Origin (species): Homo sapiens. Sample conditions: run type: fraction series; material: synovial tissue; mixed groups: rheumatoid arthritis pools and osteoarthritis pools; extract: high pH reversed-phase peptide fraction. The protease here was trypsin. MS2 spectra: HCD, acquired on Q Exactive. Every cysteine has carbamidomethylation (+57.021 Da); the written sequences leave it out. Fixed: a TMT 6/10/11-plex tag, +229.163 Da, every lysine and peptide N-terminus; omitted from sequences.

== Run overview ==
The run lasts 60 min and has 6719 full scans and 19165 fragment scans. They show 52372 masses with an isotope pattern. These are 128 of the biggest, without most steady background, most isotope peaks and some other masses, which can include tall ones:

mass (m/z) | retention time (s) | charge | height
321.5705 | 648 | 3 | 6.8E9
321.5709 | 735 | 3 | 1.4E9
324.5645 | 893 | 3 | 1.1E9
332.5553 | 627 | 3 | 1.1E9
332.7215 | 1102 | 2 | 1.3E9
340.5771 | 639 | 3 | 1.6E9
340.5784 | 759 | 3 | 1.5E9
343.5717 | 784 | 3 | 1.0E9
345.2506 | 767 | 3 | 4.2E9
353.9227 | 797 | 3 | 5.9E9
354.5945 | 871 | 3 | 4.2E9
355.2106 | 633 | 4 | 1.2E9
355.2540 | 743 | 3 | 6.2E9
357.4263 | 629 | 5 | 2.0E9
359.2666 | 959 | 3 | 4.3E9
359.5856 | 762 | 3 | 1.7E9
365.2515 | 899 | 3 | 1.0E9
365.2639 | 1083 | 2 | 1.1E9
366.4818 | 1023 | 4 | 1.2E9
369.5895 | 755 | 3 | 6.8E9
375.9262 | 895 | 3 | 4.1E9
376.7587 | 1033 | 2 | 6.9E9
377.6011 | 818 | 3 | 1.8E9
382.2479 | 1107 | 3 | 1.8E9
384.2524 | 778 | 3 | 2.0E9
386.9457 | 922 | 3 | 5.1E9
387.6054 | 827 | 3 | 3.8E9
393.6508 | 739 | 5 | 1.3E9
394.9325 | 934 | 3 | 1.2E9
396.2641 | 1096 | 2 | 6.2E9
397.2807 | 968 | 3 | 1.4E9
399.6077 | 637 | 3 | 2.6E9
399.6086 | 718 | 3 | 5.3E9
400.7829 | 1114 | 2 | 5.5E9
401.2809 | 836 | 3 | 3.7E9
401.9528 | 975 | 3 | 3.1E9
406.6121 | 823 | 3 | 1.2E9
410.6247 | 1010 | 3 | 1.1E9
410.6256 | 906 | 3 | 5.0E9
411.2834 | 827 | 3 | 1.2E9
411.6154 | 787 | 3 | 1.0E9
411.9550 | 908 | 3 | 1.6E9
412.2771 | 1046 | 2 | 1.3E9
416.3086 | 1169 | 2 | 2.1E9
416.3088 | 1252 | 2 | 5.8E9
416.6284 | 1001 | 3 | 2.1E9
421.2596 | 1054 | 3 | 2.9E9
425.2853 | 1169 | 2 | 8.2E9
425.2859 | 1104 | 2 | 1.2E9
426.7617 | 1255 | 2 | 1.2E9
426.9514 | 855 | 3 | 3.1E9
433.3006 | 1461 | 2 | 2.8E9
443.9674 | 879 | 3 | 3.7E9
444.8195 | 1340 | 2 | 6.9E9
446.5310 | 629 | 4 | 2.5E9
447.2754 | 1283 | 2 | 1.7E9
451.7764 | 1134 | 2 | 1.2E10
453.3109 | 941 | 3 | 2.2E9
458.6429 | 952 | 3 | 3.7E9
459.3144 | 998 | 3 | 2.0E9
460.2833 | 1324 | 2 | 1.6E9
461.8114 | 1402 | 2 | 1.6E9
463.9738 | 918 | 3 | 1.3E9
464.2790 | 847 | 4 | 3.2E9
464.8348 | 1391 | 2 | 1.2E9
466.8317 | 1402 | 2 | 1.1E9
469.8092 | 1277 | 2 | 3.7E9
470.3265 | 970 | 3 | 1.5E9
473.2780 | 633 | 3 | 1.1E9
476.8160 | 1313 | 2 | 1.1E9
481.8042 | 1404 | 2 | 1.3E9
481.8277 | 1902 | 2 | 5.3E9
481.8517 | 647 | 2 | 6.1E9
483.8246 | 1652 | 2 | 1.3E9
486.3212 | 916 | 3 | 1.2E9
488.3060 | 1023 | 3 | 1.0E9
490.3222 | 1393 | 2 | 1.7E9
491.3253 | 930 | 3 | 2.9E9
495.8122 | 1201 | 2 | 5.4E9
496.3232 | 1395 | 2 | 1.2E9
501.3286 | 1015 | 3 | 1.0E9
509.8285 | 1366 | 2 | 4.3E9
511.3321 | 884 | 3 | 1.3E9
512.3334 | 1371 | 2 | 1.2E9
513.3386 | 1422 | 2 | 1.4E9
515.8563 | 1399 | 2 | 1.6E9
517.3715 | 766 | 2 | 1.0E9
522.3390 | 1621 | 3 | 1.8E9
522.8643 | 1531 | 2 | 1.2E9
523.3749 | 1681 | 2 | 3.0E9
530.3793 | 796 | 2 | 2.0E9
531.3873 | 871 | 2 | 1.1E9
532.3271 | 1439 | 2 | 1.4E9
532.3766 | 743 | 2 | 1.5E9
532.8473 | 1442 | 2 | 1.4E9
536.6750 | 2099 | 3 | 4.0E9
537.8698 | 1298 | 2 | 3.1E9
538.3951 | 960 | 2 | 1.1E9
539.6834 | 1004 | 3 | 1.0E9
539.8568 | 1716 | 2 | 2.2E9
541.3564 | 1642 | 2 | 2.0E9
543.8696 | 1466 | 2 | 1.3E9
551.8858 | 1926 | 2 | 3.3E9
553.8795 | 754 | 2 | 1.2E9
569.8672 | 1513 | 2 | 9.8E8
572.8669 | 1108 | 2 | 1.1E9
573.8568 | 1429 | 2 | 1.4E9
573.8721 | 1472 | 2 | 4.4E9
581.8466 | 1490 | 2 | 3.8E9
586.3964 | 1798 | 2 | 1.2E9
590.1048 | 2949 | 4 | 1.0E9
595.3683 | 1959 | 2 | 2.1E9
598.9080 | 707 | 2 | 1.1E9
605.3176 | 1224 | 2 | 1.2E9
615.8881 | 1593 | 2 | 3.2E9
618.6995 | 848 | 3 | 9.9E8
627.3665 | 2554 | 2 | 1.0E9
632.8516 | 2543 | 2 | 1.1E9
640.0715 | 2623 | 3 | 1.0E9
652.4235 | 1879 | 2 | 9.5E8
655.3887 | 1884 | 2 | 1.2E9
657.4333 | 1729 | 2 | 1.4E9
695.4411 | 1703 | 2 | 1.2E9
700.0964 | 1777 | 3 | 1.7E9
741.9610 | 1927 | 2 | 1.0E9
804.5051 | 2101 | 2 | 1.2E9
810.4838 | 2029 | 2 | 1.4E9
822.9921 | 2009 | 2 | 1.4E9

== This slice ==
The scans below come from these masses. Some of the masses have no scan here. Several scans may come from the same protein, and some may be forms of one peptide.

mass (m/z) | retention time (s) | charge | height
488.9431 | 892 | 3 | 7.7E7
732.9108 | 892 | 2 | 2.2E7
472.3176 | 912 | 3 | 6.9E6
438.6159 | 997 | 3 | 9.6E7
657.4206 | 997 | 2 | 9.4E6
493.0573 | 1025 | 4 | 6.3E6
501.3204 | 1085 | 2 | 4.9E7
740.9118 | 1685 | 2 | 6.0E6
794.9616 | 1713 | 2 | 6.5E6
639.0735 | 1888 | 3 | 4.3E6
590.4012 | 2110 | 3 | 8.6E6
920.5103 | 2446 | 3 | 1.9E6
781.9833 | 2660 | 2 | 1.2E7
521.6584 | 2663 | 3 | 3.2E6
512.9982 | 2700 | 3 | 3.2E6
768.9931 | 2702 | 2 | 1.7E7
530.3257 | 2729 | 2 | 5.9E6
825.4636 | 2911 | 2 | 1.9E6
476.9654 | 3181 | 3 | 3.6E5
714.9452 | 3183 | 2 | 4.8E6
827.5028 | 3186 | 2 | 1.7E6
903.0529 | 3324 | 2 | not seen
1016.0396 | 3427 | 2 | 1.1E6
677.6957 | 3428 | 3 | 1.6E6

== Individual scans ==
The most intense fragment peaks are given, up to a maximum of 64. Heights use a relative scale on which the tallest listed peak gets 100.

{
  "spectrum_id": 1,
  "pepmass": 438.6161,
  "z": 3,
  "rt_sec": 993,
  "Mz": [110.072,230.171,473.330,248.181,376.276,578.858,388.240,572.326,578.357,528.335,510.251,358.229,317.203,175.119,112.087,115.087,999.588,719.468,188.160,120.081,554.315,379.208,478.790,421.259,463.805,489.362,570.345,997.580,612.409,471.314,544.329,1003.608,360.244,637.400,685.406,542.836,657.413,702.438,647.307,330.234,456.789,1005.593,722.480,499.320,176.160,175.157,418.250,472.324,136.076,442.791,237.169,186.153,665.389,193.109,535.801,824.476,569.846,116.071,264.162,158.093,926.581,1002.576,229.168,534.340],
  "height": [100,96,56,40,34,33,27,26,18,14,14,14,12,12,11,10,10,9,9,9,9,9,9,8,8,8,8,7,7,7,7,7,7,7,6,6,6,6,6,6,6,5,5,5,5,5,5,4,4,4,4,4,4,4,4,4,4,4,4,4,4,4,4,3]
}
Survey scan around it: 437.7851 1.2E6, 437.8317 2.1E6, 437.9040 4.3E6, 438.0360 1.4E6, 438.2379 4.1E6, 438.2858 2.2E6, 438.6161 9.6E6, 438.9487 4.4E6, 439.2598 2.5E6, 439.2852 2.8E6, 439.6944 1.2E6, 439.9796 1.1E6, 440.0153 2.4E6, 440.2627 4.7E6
Suggested sequence: SAPSLRPK (confidence 0.99)
Annotation:
112.087  immonium R-NH3
230.171  whole tag
237.169  y2 2+
317.203  b1
360.244  a2
376.276  y1
388.240  b2
421.259  b6 2+
463.805  y6 2+
473.330  y2
499.320  y7 2+
544.329  a4
554.315  b4-H2O
572.326  b4
612.409  y3-NH3
657.413  a5
685.406  b5

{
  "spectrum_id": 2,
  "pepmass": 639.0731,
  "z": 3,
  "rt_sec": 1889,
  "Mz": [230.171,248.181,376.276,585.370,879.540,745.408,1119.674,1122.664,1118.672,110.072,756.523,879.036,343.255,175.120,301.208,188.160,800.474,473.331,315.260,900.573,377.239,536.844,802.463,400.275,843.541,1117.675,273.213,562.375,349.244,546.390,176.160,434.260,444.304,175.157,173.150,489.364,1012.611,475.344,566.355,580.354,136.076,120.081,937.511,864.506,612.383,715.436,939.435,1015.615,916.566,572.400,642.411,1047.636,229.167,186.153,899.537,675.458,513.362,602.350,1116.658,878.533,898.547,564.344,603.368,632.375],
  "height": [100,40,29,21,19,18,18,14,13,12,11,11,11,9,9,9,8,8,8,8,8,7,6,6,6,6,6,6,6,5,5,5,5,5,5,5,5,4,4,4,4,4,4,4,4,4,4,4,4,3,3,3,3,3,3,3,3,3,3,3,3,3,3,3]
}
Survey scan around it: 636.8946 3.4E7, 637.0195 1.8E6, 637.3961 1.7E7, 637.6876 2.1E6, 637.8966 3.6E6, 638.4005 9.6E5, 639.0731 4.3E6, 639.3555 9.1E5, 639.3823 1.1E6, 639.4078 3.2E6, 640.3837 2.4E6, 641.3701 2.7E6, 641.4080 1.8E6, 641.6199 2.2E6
Suggested sequence: AVLECKPLGIK (confidence 0.90)
Annotation:
230.171  whole tag
273.213  a1
301.208  b1
376.276  y1
400.275  b2
489.364  y2
513.362  b3
546.390  y3
580.354  b6 2+
642.411  b4
756.523  y5

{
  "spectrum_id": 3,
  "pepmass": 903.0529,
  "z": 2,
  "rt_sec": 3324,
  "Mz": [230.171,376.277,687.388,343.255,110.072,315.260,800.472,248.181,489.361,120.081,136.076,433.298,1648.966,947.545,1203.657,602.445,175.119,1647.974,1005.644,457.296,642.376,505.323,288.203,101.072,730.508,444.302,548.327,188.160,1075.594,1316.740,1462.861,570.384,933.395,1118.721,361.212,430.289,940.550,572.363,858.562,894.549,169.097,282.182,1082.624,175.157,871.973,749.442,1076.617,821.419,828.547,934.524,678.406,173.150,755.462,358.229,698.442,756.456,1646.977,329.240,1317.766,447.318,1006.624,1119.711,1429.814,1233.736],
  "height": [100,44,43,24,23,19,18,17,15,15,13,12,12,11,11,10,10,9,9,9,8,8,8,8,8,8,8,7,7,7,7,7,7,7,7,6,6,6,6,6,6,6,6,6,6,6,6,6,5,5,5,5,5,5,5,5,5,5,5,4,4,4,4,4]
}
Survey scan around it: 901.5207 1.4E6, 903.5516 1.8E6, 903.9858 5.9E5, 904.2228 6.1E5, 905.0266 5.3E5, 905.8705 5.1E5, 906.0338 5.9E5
Suggested sequence: ITQDIFQQLLK (confidence 0.99)
Annotation:
101.072  immonium Q
120.081  immonium F
230.171  whole tag
315.260  a1
343.255  b1
376.277  y1
444.302  b2
489.361  y2
572.363  b3
602.445  y3
687.388  b4
730.508  y4
800.472  b5
858.562  y5
894.549  precursor-NH3 2+
947.545  b6
1005.644  y6
1075.594  b7
1118.721  y7
1203.657  b8
1233.736  y8
1316.740  b9
1429.814  b10
1462.861  y10

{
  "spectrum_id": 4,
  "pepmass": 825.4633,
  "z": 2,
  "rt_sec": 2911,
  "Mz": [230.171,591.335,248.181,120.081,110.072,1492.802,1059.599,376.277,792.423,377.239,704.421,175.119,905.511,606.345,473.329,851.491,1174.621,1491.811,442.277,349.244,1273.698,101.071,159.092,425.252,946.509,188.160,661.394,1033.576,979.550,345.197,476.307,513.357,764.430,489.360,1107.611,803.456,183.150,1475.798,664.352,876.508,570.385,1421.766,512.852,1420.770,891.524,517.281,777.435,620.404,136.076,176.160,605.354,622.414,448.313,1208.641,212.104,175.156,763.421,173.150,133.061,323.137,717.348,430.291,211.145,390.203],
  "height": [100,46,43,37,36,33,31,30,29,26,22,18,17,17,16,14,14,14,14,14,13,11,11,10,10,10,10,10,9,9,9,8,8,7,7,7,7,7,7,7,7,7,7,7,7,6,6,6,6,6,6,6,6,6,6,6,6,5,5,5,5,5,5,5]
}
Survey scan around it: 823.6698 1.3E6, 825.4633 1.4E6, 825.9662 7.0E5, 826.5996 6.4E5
Suggested sequence: FVDIFQQTPLGR (confidence 0.99)
Annotation:
101.071  immonium Q
120.081  immonium F
175.119  y1
230.171  whole tag
349.244  a1
377.239  b1
425.252  y4-NH3
442.277  y4
448.313  a2
476.307  b2
517.281  internal IFQQ
591.335  b3
704.421  b4
851.491  b5
946.509  y8
979.550  b6
1059.599  y9
1107.611  b7
1174.621  y10
1208.641  b8
1273.698  y11
1475.798  b11
Looks chimeric with: DIFTGLIGPMK, 2+, precursor 825.50. Ions: y1 376.277, b3 605.354, y4 661.394, b5 763.421, b6 876.508

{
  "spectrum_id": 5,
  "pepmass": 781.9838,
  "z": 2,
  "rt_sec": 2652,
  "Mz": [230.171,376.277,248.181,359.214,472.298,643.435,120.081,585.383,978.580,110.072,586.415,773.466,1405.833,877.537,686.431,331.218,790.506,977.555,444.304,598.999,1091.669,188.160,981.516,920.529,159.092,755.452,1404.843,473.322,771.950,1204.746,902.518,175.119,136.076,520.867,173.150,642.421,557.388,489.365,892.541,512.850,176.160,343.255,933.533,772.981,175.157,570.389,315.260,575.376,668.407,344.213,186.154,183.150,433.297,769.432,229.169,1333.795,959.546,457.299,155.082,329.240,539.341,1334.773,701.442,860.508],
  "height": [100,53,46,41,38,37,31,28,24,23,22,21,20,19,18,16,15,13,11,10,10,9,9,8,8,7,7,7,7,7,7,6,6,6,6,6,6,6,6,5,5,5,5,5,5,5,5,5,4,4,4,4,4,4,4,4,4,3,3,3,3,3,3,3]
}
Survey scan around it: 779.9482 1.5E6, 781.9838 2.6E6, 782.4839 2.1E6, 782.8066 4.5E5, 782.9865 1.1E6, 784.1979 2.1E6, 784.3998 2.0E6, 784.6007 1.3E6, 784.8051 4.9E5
Suggested sequence: ELLTSFGPLK (confidence 0.99)
Annotation:
120.081  immonium F
155.082  internal GP
230.171  whole tag
331.218  a1
359.214  b1
376.277  y1
444.304  a2
472.298  b2
489.365  y2
557.388  a3
585.383  b3
586.415  y3
643.435  y4
686.431  b4
755.452  b5-H2O
772.981  precursor-H2O 2+
773.466  b5
790.506  y5
860.508  y6-NH3
877.537  y6
892.541  a6
902.518  b6-H2O
920.529  b6
959.546  b7-H2O
977.555  b7
978.580  y7
1091.669  y8
1204.746  y9

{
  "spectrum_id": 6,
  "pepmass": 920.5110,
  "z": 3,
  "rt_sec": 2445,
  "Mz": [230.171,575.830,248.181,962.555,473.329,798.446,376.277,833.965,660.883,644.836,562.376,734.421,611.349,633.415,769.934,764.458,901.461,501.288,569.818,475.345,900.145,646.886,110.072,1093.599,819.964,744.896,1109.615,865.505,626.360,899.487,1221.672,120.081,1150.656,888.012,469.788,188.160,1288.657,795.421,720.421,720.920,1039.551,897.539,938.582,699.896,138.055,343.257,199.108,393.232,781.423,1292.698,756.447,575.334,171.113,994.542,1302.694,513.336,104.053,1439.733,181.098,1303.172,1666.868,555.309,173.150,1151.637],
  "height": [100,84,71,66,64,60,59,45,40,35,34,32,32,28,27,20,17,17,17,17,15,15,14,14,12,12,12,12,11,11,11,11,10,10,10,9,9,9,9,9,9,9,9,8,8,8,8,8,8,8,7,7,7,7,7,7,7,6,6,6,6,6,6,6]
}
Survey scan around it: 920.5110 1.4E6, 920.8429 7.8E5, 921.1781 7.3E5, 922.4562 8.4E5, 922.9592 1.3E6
Suggested sequence: YSTKPDAVFAGAMPTMASVK (confidence 0.99)
Annotation:
104.053  immonium M
120.081  immonium F
171.113  internal AV
181.098  internal PT-H2O
199.108  internal PT
230.171  whole tag
376.277  y1
393.232  b1
469.788  b4 2+
475.345  y2
562.376  y3
575.830  b6 2+
611.349  b7 2+
633.415  y4
660.883  b8 2+
734.421  b9 2+
764.458  y5
769.934  b10 2+
798.446  b11 2+
833.965  b12 2+
865.505  y6
899.487  b13 2+
938.582  b4
962.555  y7
1093.599  y8
1150.656  b6
1292.698  y11

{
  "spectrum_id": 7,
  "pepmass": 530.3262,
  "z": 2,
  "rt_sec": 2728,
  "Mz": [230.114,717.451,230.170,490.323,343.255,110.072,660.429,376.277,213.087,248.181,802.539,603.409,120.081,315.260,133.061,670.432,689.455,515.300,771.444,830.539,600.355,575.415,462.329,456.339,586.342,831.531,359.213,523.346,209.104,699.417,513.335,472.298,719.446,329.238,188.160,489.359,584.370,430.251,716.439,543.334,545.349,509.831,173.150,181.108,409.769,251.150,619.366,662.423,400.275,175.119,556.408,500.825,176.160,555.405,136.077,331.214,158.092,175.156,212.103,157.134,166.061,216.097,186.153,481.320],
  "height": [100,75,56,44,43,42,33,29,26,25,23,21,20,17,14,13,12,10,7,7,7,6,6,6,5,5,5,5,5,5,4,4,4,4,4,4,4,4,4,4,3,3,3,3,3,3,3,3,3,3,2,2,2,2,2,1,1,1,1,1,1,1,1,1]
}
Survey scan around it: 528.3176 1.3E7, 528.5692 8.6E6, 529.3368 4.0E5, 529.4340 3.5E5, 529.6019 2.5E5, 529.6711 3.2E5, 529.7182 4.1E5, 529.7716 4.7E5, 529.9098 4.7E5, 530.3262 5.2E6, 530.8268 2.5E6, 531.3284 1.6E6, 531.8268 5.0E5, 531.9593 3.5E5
Suggested sequence: LFIGGLPN (confidence 0.99)
Annotation:
120.081  immonium F
133.061  y1
212.103  y2-H2O
213.087  y2-NH3
230.114  y2
230.170  whole tag
315.260  a1
343.255  b1
462.329  a2
490.323  b2
575.415  a3
603.409  b3
660.429  b4
689.455  a5
717.451  b5
802.539  a6
830.539  b6

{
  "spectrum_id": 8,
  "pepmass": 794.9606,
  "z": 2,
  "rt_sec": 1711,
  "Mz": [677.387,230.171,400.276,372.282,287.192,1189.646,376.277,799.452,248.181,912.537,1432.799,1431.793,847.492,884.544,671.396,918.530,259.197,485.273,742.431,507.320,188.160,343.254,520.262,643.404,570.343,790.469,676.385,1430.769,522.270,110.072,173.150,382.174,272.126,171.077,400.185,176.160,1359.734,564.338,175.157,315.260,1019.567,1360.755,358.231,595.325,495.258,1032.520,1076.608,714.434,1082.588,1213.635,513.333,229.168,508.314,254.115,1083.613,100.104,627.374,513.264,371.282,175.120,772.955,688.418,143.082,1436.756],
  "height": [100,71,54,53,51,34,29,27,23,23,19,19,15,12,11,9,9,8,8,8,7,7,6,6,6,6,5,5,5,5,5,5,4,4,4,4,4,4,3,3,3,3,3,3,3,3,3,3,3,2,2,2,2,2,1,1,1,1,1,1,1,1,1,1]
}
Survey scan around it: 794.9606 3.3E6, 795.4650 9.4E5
Suggested sequence: GLP[Oxidation]GTAGLP[Oxidation]GMK (confidence 0.90)
Annotation:
143.082  internal P[Oxidation]G-CO
171.077  internal P[Oxidation]G
230.171  whole tag
254.115  internal P[Oxidation]GT-H2O
259.197  a1
272.126  internal P[Oxidation]GT
287.192  b1
372.282  a2
376.277  y1
400.185  internal P[Oxidation]GTAG
400.276  b2
507.320  y2
513.264  internal P[Oxidation]GTAGL
564.338  y3
570.343  b4
595.325  y10 2+
671.396  b5
677.387  y4
714.434  a6
742.431  b6
790.469  y5
799.452  b7
847.492  y6
884.544  a8
912.537  b8
918.530  y7
1076.608  y9
1189.646  y10
1213.635  b11

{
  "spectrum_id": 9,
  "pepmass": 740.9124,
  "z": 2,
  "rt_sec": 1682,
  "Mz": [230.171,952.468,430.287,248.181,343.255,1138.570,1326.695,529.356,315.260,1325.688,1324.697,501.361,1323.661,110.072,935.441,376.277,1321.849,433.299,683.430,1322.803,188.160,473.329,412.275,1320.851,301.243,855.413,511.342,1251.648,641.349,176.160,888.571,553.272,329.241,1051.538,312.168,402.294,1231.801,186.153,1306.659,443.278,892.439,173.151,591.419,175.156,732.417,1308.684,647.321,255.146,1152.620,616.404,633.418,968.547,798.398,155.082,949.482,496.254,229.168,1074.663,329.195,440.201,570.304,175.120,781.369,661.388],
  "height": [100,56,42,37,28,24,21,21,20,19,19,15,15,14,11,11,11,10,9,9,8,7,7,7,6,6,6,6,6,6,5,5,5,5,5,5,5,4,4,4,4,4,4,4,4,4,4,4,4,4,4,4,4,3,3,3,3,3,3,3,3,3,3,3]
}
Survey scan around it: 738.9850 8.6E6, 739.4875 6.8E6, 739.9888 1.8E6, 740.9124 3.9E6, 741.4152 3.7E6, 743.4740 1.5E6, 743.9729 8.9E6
Suggested sequence: ISVPGPMGPSGPR (confidence 0.99)
Annotation:
155.082  internal PG
175.120  y1
230.171  whole tag
255.146  y2-NH3
312.168  y3-NH3
315.260  a1
329.195  y3
343.255  b1
402.294  a2
412.275  b2-H2O
430.287  b2
496.254  y5-NH3
501.361  a3
511.342  b3-H2O
529.356  b3
553.272  y6-NH3
570.304  y6
683.430  b5
781.369  y8-NH3
798.398  y8
855.413  y9
935.441  y10-NH3
952.468  y10
968.547  b8
1051.538  y11
1138.570  y12
1152.620  b10

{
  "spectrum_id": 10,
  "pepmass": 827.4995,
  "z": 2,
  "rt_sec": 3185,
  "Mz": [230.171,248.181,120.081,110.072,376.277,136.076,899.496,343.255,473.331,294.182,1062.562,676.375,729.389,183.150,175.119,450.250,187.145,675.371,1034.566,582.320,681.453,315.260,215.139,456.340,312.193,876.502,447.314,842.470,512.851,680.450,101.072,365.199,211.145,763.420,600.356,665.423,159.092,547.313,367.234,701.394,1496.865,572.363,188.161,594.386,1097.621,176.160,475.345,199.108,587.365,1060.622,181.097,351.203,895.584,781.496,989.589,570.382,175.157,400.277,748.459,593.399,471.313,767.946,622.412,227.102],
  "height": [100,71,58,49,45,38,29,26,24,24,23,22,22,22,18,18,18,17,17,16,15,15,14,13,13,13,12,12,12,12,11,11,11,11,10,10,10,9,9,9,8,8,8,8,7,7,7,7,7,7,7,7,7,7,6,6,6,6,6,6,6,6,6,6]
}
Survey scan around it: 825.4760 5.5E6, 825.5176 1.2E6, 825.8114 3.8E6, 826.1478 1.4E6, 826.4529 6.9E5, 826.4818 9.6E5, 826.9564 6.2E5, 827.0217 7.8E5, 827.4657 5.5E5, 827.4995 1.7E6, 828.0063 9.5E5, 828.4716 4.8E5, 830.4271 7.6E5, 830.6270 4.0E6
Suggested sequence: IQEYIIAFAK (confidence 0.90)
Annotation:
101.072  immonium Q
120.081  immonium F
136.076  immonium Y
230.171  whole tag
315.260  a1
343.255  b1
376.277  y1
447.314  y2
471.313  b2
572.363  a3
594.386  y3
600.356  b3
665.423  y4
763.420  b4
876.502  b5
989.589  b6
1060.622  b7

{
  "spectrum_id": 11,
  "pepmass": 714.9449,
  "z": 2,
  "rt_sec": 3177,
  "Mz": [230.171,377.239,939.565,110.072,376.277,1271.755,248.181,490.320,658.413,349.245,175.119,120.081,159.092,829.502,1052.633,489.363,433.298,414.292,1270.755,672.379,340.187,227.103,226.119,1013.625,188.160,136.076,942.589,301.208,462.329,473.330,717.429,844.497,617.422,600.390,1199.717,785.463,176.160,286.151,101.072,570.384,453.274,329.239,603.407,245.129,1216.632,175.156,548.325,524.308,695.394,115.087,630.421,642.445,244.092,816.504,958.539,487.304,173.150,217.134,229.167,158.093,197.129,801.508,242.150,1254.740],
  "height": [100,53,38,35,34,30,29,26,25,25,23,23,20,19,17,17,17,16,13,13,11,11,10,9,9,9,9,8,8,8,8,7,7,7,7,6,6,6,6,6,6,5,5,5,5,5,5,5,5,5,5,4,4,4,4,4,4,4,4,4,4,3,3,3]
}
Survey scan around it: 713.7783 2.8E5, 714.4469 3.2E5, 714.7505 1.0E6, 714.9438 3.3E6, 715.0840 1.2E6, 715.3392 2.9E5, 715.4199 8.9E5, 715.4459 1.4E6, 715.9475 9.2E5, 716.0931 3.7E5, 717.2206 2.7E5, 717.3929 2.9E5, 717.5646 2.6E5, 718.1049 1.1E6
Suggested sequence: FLPEILALQR (confidence 0.99)
Annotation:
101.072  immonium Q
120.081  immonium F
158.093  y1-NH3
175.119  y1
230.171  whole tag
286.151  y2-NH3
340.187  internal LPE
349.245  a1
377.239  b1
453.274  internal LPEI
462.329  a2
487.304  y4
490.320  b2
524.308  internal PEILA
600.390  y5
801.508  a5
829.502  b5
939.565  y8
942.589  b6
1013.625  b7
Looks chimeric with: ALPFWNEEIVPQIK, 3+, precursor 714.75. Ions: y1 376.277, b2 414.292, y2 489.363, y3 617.422, b4 658.413, b5 844.497, b6 958.539

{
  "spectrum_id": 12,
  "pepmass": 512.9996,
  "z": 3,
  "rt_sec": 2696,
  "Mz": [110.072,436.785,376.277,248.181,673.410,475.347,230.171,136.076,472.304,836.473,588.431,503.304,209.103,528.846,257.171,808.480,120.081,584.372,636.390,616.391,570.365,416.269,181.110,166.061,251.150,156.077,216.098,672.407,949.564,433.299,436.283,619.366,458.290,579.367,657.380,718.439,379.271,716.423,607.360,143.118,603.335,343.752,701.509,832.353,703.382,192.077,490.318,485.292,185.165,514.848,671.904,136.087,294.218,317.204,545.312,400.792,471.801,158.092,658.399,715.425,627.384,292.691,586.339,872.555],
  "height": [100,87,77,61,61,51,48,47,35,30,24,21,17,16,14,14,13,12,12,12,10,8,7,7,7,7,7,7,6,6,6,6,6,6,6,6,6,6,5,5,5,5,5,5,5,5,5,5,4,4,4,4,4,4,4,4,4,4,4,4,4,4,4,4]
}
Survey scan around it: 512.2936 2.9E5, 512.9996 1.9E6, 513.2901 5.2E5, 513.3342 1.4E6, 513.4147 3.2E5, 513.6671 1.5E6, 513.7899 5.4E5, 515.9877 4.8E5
Suggested sequence: SVSIGYLLVK (confidence 0.99)
Annotation:
136.076  immonium Y
230.171  whole tag
317.204  b1
376.277  y1
416.269  b2
475.347  y2
485.292  b3-H2O
503.304  b3
588.431  y3
616.391  b4
673.410  b5
701.509  y4
808.480  a6
836.473  b6
949.564  b7

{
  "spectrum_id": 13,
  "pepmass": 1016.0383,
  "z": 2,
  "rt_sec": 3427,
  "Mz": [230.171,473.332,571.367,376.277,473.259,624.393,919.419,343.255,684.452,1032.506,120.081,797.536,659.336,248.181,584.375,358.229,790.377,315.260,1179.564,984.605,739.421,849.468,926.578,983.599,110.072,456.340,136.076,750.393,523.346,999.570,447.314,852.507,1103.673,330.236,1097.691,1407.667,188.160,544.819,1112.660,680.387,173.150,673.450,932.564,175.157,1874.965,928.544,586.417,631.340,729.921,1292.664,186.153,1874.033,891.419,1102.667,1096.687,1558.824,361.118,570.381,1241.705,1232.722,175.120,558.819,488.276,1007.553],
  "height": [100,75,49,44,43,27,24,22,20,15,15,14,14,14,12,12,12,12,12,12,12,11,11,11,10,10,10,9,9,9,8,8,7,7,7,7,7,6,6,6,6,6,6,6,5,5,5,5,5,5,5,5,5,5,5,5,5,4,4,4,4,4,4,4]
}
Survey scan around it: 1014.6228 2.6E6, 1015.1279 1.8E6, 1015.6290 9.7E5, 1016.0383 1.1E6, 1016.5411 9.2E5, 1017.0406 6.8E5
Suggested sequence: QDWMELFIDTFK (confidence 0.99)
Annotation:
120.081  immonium F
230.171  whole tag
330.236  a1
358.229  b1
376.277  y1
473.259  b2
523.346  y2
624.393  y3
631.340  a3
659.336  b3
739.421  y4
790.377  b4
852.507  y5
919.419  b5
999.570  y6
1032.506  b6
1112.660  y7
1179.564  b7
1241.705  y8
1292.664  b8
1558.824  y10
Looks chimeric with: LLDLLEGLTGTSLPK, 2+, precursor 1014.63. Ions: b2 456.340, y2 473.332, b3 571.367, y3 586.417, y4 673.450, b4 684.452, b5 797.536, b6 926.578, y7 932.564, b7 983.599, b8 1096.687, y9 1102.667

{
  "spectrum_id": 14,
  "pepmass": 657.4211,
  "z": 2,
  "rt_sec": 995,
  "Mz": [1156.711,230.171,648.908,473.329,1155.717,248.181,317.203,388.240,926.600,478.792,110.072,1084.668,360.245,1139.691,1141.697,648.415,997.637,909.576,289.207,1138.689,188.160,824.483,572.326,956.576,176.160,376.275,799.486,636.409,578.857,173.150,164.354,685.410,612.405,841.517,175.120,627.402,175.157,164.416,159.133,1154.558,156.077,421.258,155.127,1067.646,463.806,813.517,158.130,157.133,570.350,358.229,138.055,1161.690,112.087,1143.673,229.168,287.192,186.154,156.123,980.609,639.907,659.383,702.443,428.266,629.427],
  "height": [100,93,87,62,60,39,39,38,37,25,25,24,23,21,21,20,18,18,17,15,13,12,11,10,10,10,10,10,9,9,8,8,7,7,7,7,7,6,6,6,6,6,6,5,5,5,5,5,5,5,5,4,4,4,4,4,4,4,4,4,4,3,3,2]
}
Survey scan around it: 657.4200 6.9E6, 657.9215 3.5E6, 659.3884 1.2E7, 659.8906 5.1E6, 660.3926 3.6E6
Same neutral mass as scan 1, at another charge and at about the same time. The peaks in common include scan 1's b1, b2, b4, b5, b6 2+, y1, y2 and y6 2+.
Suggested sequence: SAPSLRPK (confidence 0.99)
Annotation:
112.087  immonium R-NH3
230.171  whole tag
289.207  a1
317.203  b1
360.245  a2
376.275  y1
388.240  b2
421.258  b6 2+
463.806  y6 2+
473.329  y2
572.326  b4
612.405  y3-NH3
629.427  y3
648.415  precursor-H2O 2+
648.908  precursor-NH3 2+
685.410  b5
813.517  a6
824.483  b6-NH3
841.517  b6
909.576  y6-NH3
926.600  y6
980.609  y7-NH3
997.637  y7

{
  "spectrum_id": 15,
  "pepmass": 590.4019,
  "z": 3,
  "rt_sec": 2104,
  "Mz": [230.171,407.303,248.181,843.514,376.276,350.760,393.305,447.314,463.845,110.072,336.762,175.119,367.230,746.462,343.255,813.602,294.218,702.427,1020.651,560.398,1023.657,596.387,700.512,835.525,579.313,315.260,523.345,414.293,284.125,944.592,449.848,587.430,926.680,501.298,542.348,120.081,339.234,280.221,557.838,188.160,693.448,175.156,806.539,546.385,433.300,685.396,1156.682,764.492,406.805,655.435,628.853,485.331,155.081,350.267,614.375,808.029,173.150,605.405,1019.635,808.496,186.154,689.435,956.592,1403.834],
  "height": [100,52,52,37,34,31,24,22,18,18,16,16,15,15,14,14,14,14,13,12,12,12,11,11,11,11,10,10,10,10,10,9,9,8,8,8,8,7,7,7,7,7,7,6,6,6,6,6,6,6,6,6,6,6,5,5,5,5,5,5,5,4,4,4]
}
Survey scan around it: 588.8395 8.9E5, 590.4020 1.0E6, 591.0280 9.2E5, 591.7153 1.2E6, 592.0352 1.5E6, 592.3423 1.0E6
Suggested sequence: KILLLEAGPK (confidence 0.98)
Annotation:
230.171  whole tag
294.218  b1 2+
350.760  b2 2+
376.276  y1
407.303  b3 2+
463.845  b4 2+
587.430  b1
700.512  b2
813.602  b3
843.514  y6
926.680  b4
956.592  y7

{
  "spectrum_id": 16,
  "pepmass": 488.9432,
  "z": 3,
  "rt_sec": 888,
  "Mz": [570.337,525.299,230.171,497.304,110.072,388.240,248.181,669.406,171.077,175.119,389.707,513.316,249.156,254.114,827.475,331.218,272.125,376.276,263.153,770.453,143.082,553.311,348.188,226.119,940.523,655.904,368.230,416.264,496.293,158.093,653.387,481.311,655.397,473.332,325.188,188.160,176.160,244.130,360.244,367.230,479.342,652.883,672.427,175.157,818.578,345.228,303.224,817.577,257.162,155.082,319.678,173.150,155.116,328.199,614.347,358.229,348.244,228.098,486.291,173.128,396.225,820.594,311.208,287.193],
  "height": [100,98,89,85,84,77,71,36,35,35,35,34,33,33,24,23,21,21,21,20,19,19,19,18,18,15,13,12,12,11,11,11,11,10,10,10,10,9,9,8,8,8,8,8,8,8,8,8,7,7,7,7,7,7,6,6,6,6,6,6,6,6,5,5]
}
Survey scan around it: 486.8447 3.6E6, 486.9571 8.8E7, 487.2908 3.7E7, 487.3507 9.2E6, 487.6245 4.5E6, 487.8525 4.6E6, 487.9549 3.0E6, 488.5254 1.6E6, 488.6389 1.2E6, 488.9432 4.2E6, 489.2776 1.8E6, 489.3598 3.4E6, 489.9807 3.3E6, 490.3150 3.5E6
Suggested sequence: TGHP[Oxidation]GTVGPAGIR (confidence 0.90)
Annotation:
110.072  immonium H
143.082  internal P[Oxidation]G-CO
155.082  internal GP
158.093  y1-NH3
171.077  internal P[Oxidation]G
175.119  y1
226.119  internal GPA
230.171  whole tag
254.114  internal P[Oxidation]GT-H2O
257.162  y5 2+
263.153  b3 2+
272.125  internal P[Oxidation]GT
303.224  a1
319.678  b4 2+
325.188  internal VGPA
328.199  y3-NH3
331.218  b1
345.228  y3
348.188  b5 2+
360.244  a2
388.240  b2
389.707  b6-H2O 2+
416.264  y4
496.293  y5-NH3
497.304  a3
513.316  y5
525.299  b3
553.311  y6-NH3
570.337  y6
669.406  y7
770.453  y8
827.475  y9
940.523  y10

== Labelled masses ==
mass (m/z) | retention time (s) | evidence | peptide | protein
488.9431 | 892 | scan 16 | TGHP[Oxidation]GTVGPAGIR | COL1A2
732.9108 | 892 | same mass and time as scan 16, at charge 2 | TGHP[Oxidation]GTVGPAGIR | COL1A2
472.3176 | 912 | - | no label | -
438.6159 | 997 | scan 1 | SAPSLRPK | COL1A2
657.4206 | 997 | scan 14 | SAPSLRPK | COL1A2
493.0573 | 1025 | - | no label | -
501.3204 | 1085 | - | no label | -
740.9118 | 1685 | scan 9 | ISVPGPMGPSGPR | COL1A1
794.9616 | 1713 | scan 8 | GLP[Oxidation]GTAGLP[Oxidation]GMK | COL1A1
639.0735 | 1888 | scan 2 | AVLECKPLGIK | RNF213
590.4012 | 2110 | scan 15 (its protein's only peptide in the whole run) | KILLLEAGPK | COQ6 (rests on one peptide)
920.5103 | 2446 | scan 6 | YSTKPDAVFAGAMPTMASVK | DPY19L1
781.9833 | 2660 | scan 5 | ELLTSFGPLK | U2AF2
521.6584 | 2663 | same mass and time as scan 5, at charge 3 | ELLTSFGPLK | U2AF2
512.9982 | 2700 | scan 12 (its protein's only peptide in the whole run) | SVSIGYLLVK | COL4A2 (rests on one peptide)
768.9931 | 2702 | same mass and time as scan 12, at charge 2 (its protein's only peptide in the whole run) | SVSIGYLLVK | COL4A2 (rests on one peptide)
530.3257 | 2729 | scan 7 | LFIGGLPN | U2AF2
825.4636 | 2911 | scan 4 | FVDIFQQTPLGR | RNF213
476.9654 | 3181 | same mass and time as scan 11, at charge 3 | FLPEILALQR | RNF213
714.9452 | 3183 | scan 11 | FLPEILALQR | RNF213
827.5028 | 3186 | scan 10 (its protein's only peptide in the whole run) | IQEYIIAFAK | FMO3 (rests on one peptide)
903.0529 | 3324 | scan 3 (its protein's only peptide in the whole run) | ITQDIFQQLLK | MARS1 (rests on one peptide)
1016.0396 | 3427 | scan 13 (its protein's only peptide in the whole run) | QDWMELFIDTFK | COL6A2 (rests on one peptide)
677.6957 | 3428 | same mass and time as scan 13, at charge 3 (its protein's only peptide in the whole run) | QDWMELFIDTFK | COL6A2 (rests on one peptide)

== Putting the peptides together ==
- Scans 1, 14 and 16: 2 peptides of Collagen alpha-2(I) chain (COL1A2, P08123). These scans cover residues 1068-1080 and 1124-1131 of its 1366 residues.
- Scans 2, 4 and 11: 3 peptides of E3 ubiquitin-protein ligase RNF213 (RNF213, Q63HN8). These scans cover residues 3739-3750, 4344-4354 and 4783-4792 of its 5207 residues.
- Scans 5 and 7: 2 peptides of Splicing factor U2AF 65 kDa subunit (U2AF2, P26368). These scans cover residues 261-268 and 277-286 of its 475 residues.
- Scans 8 and 9: 2 peptides of Collagen alpha-1(I) chain (COL1A1, P02452). These scans cover residues 175-187 and 254-265 of its 1464 residues.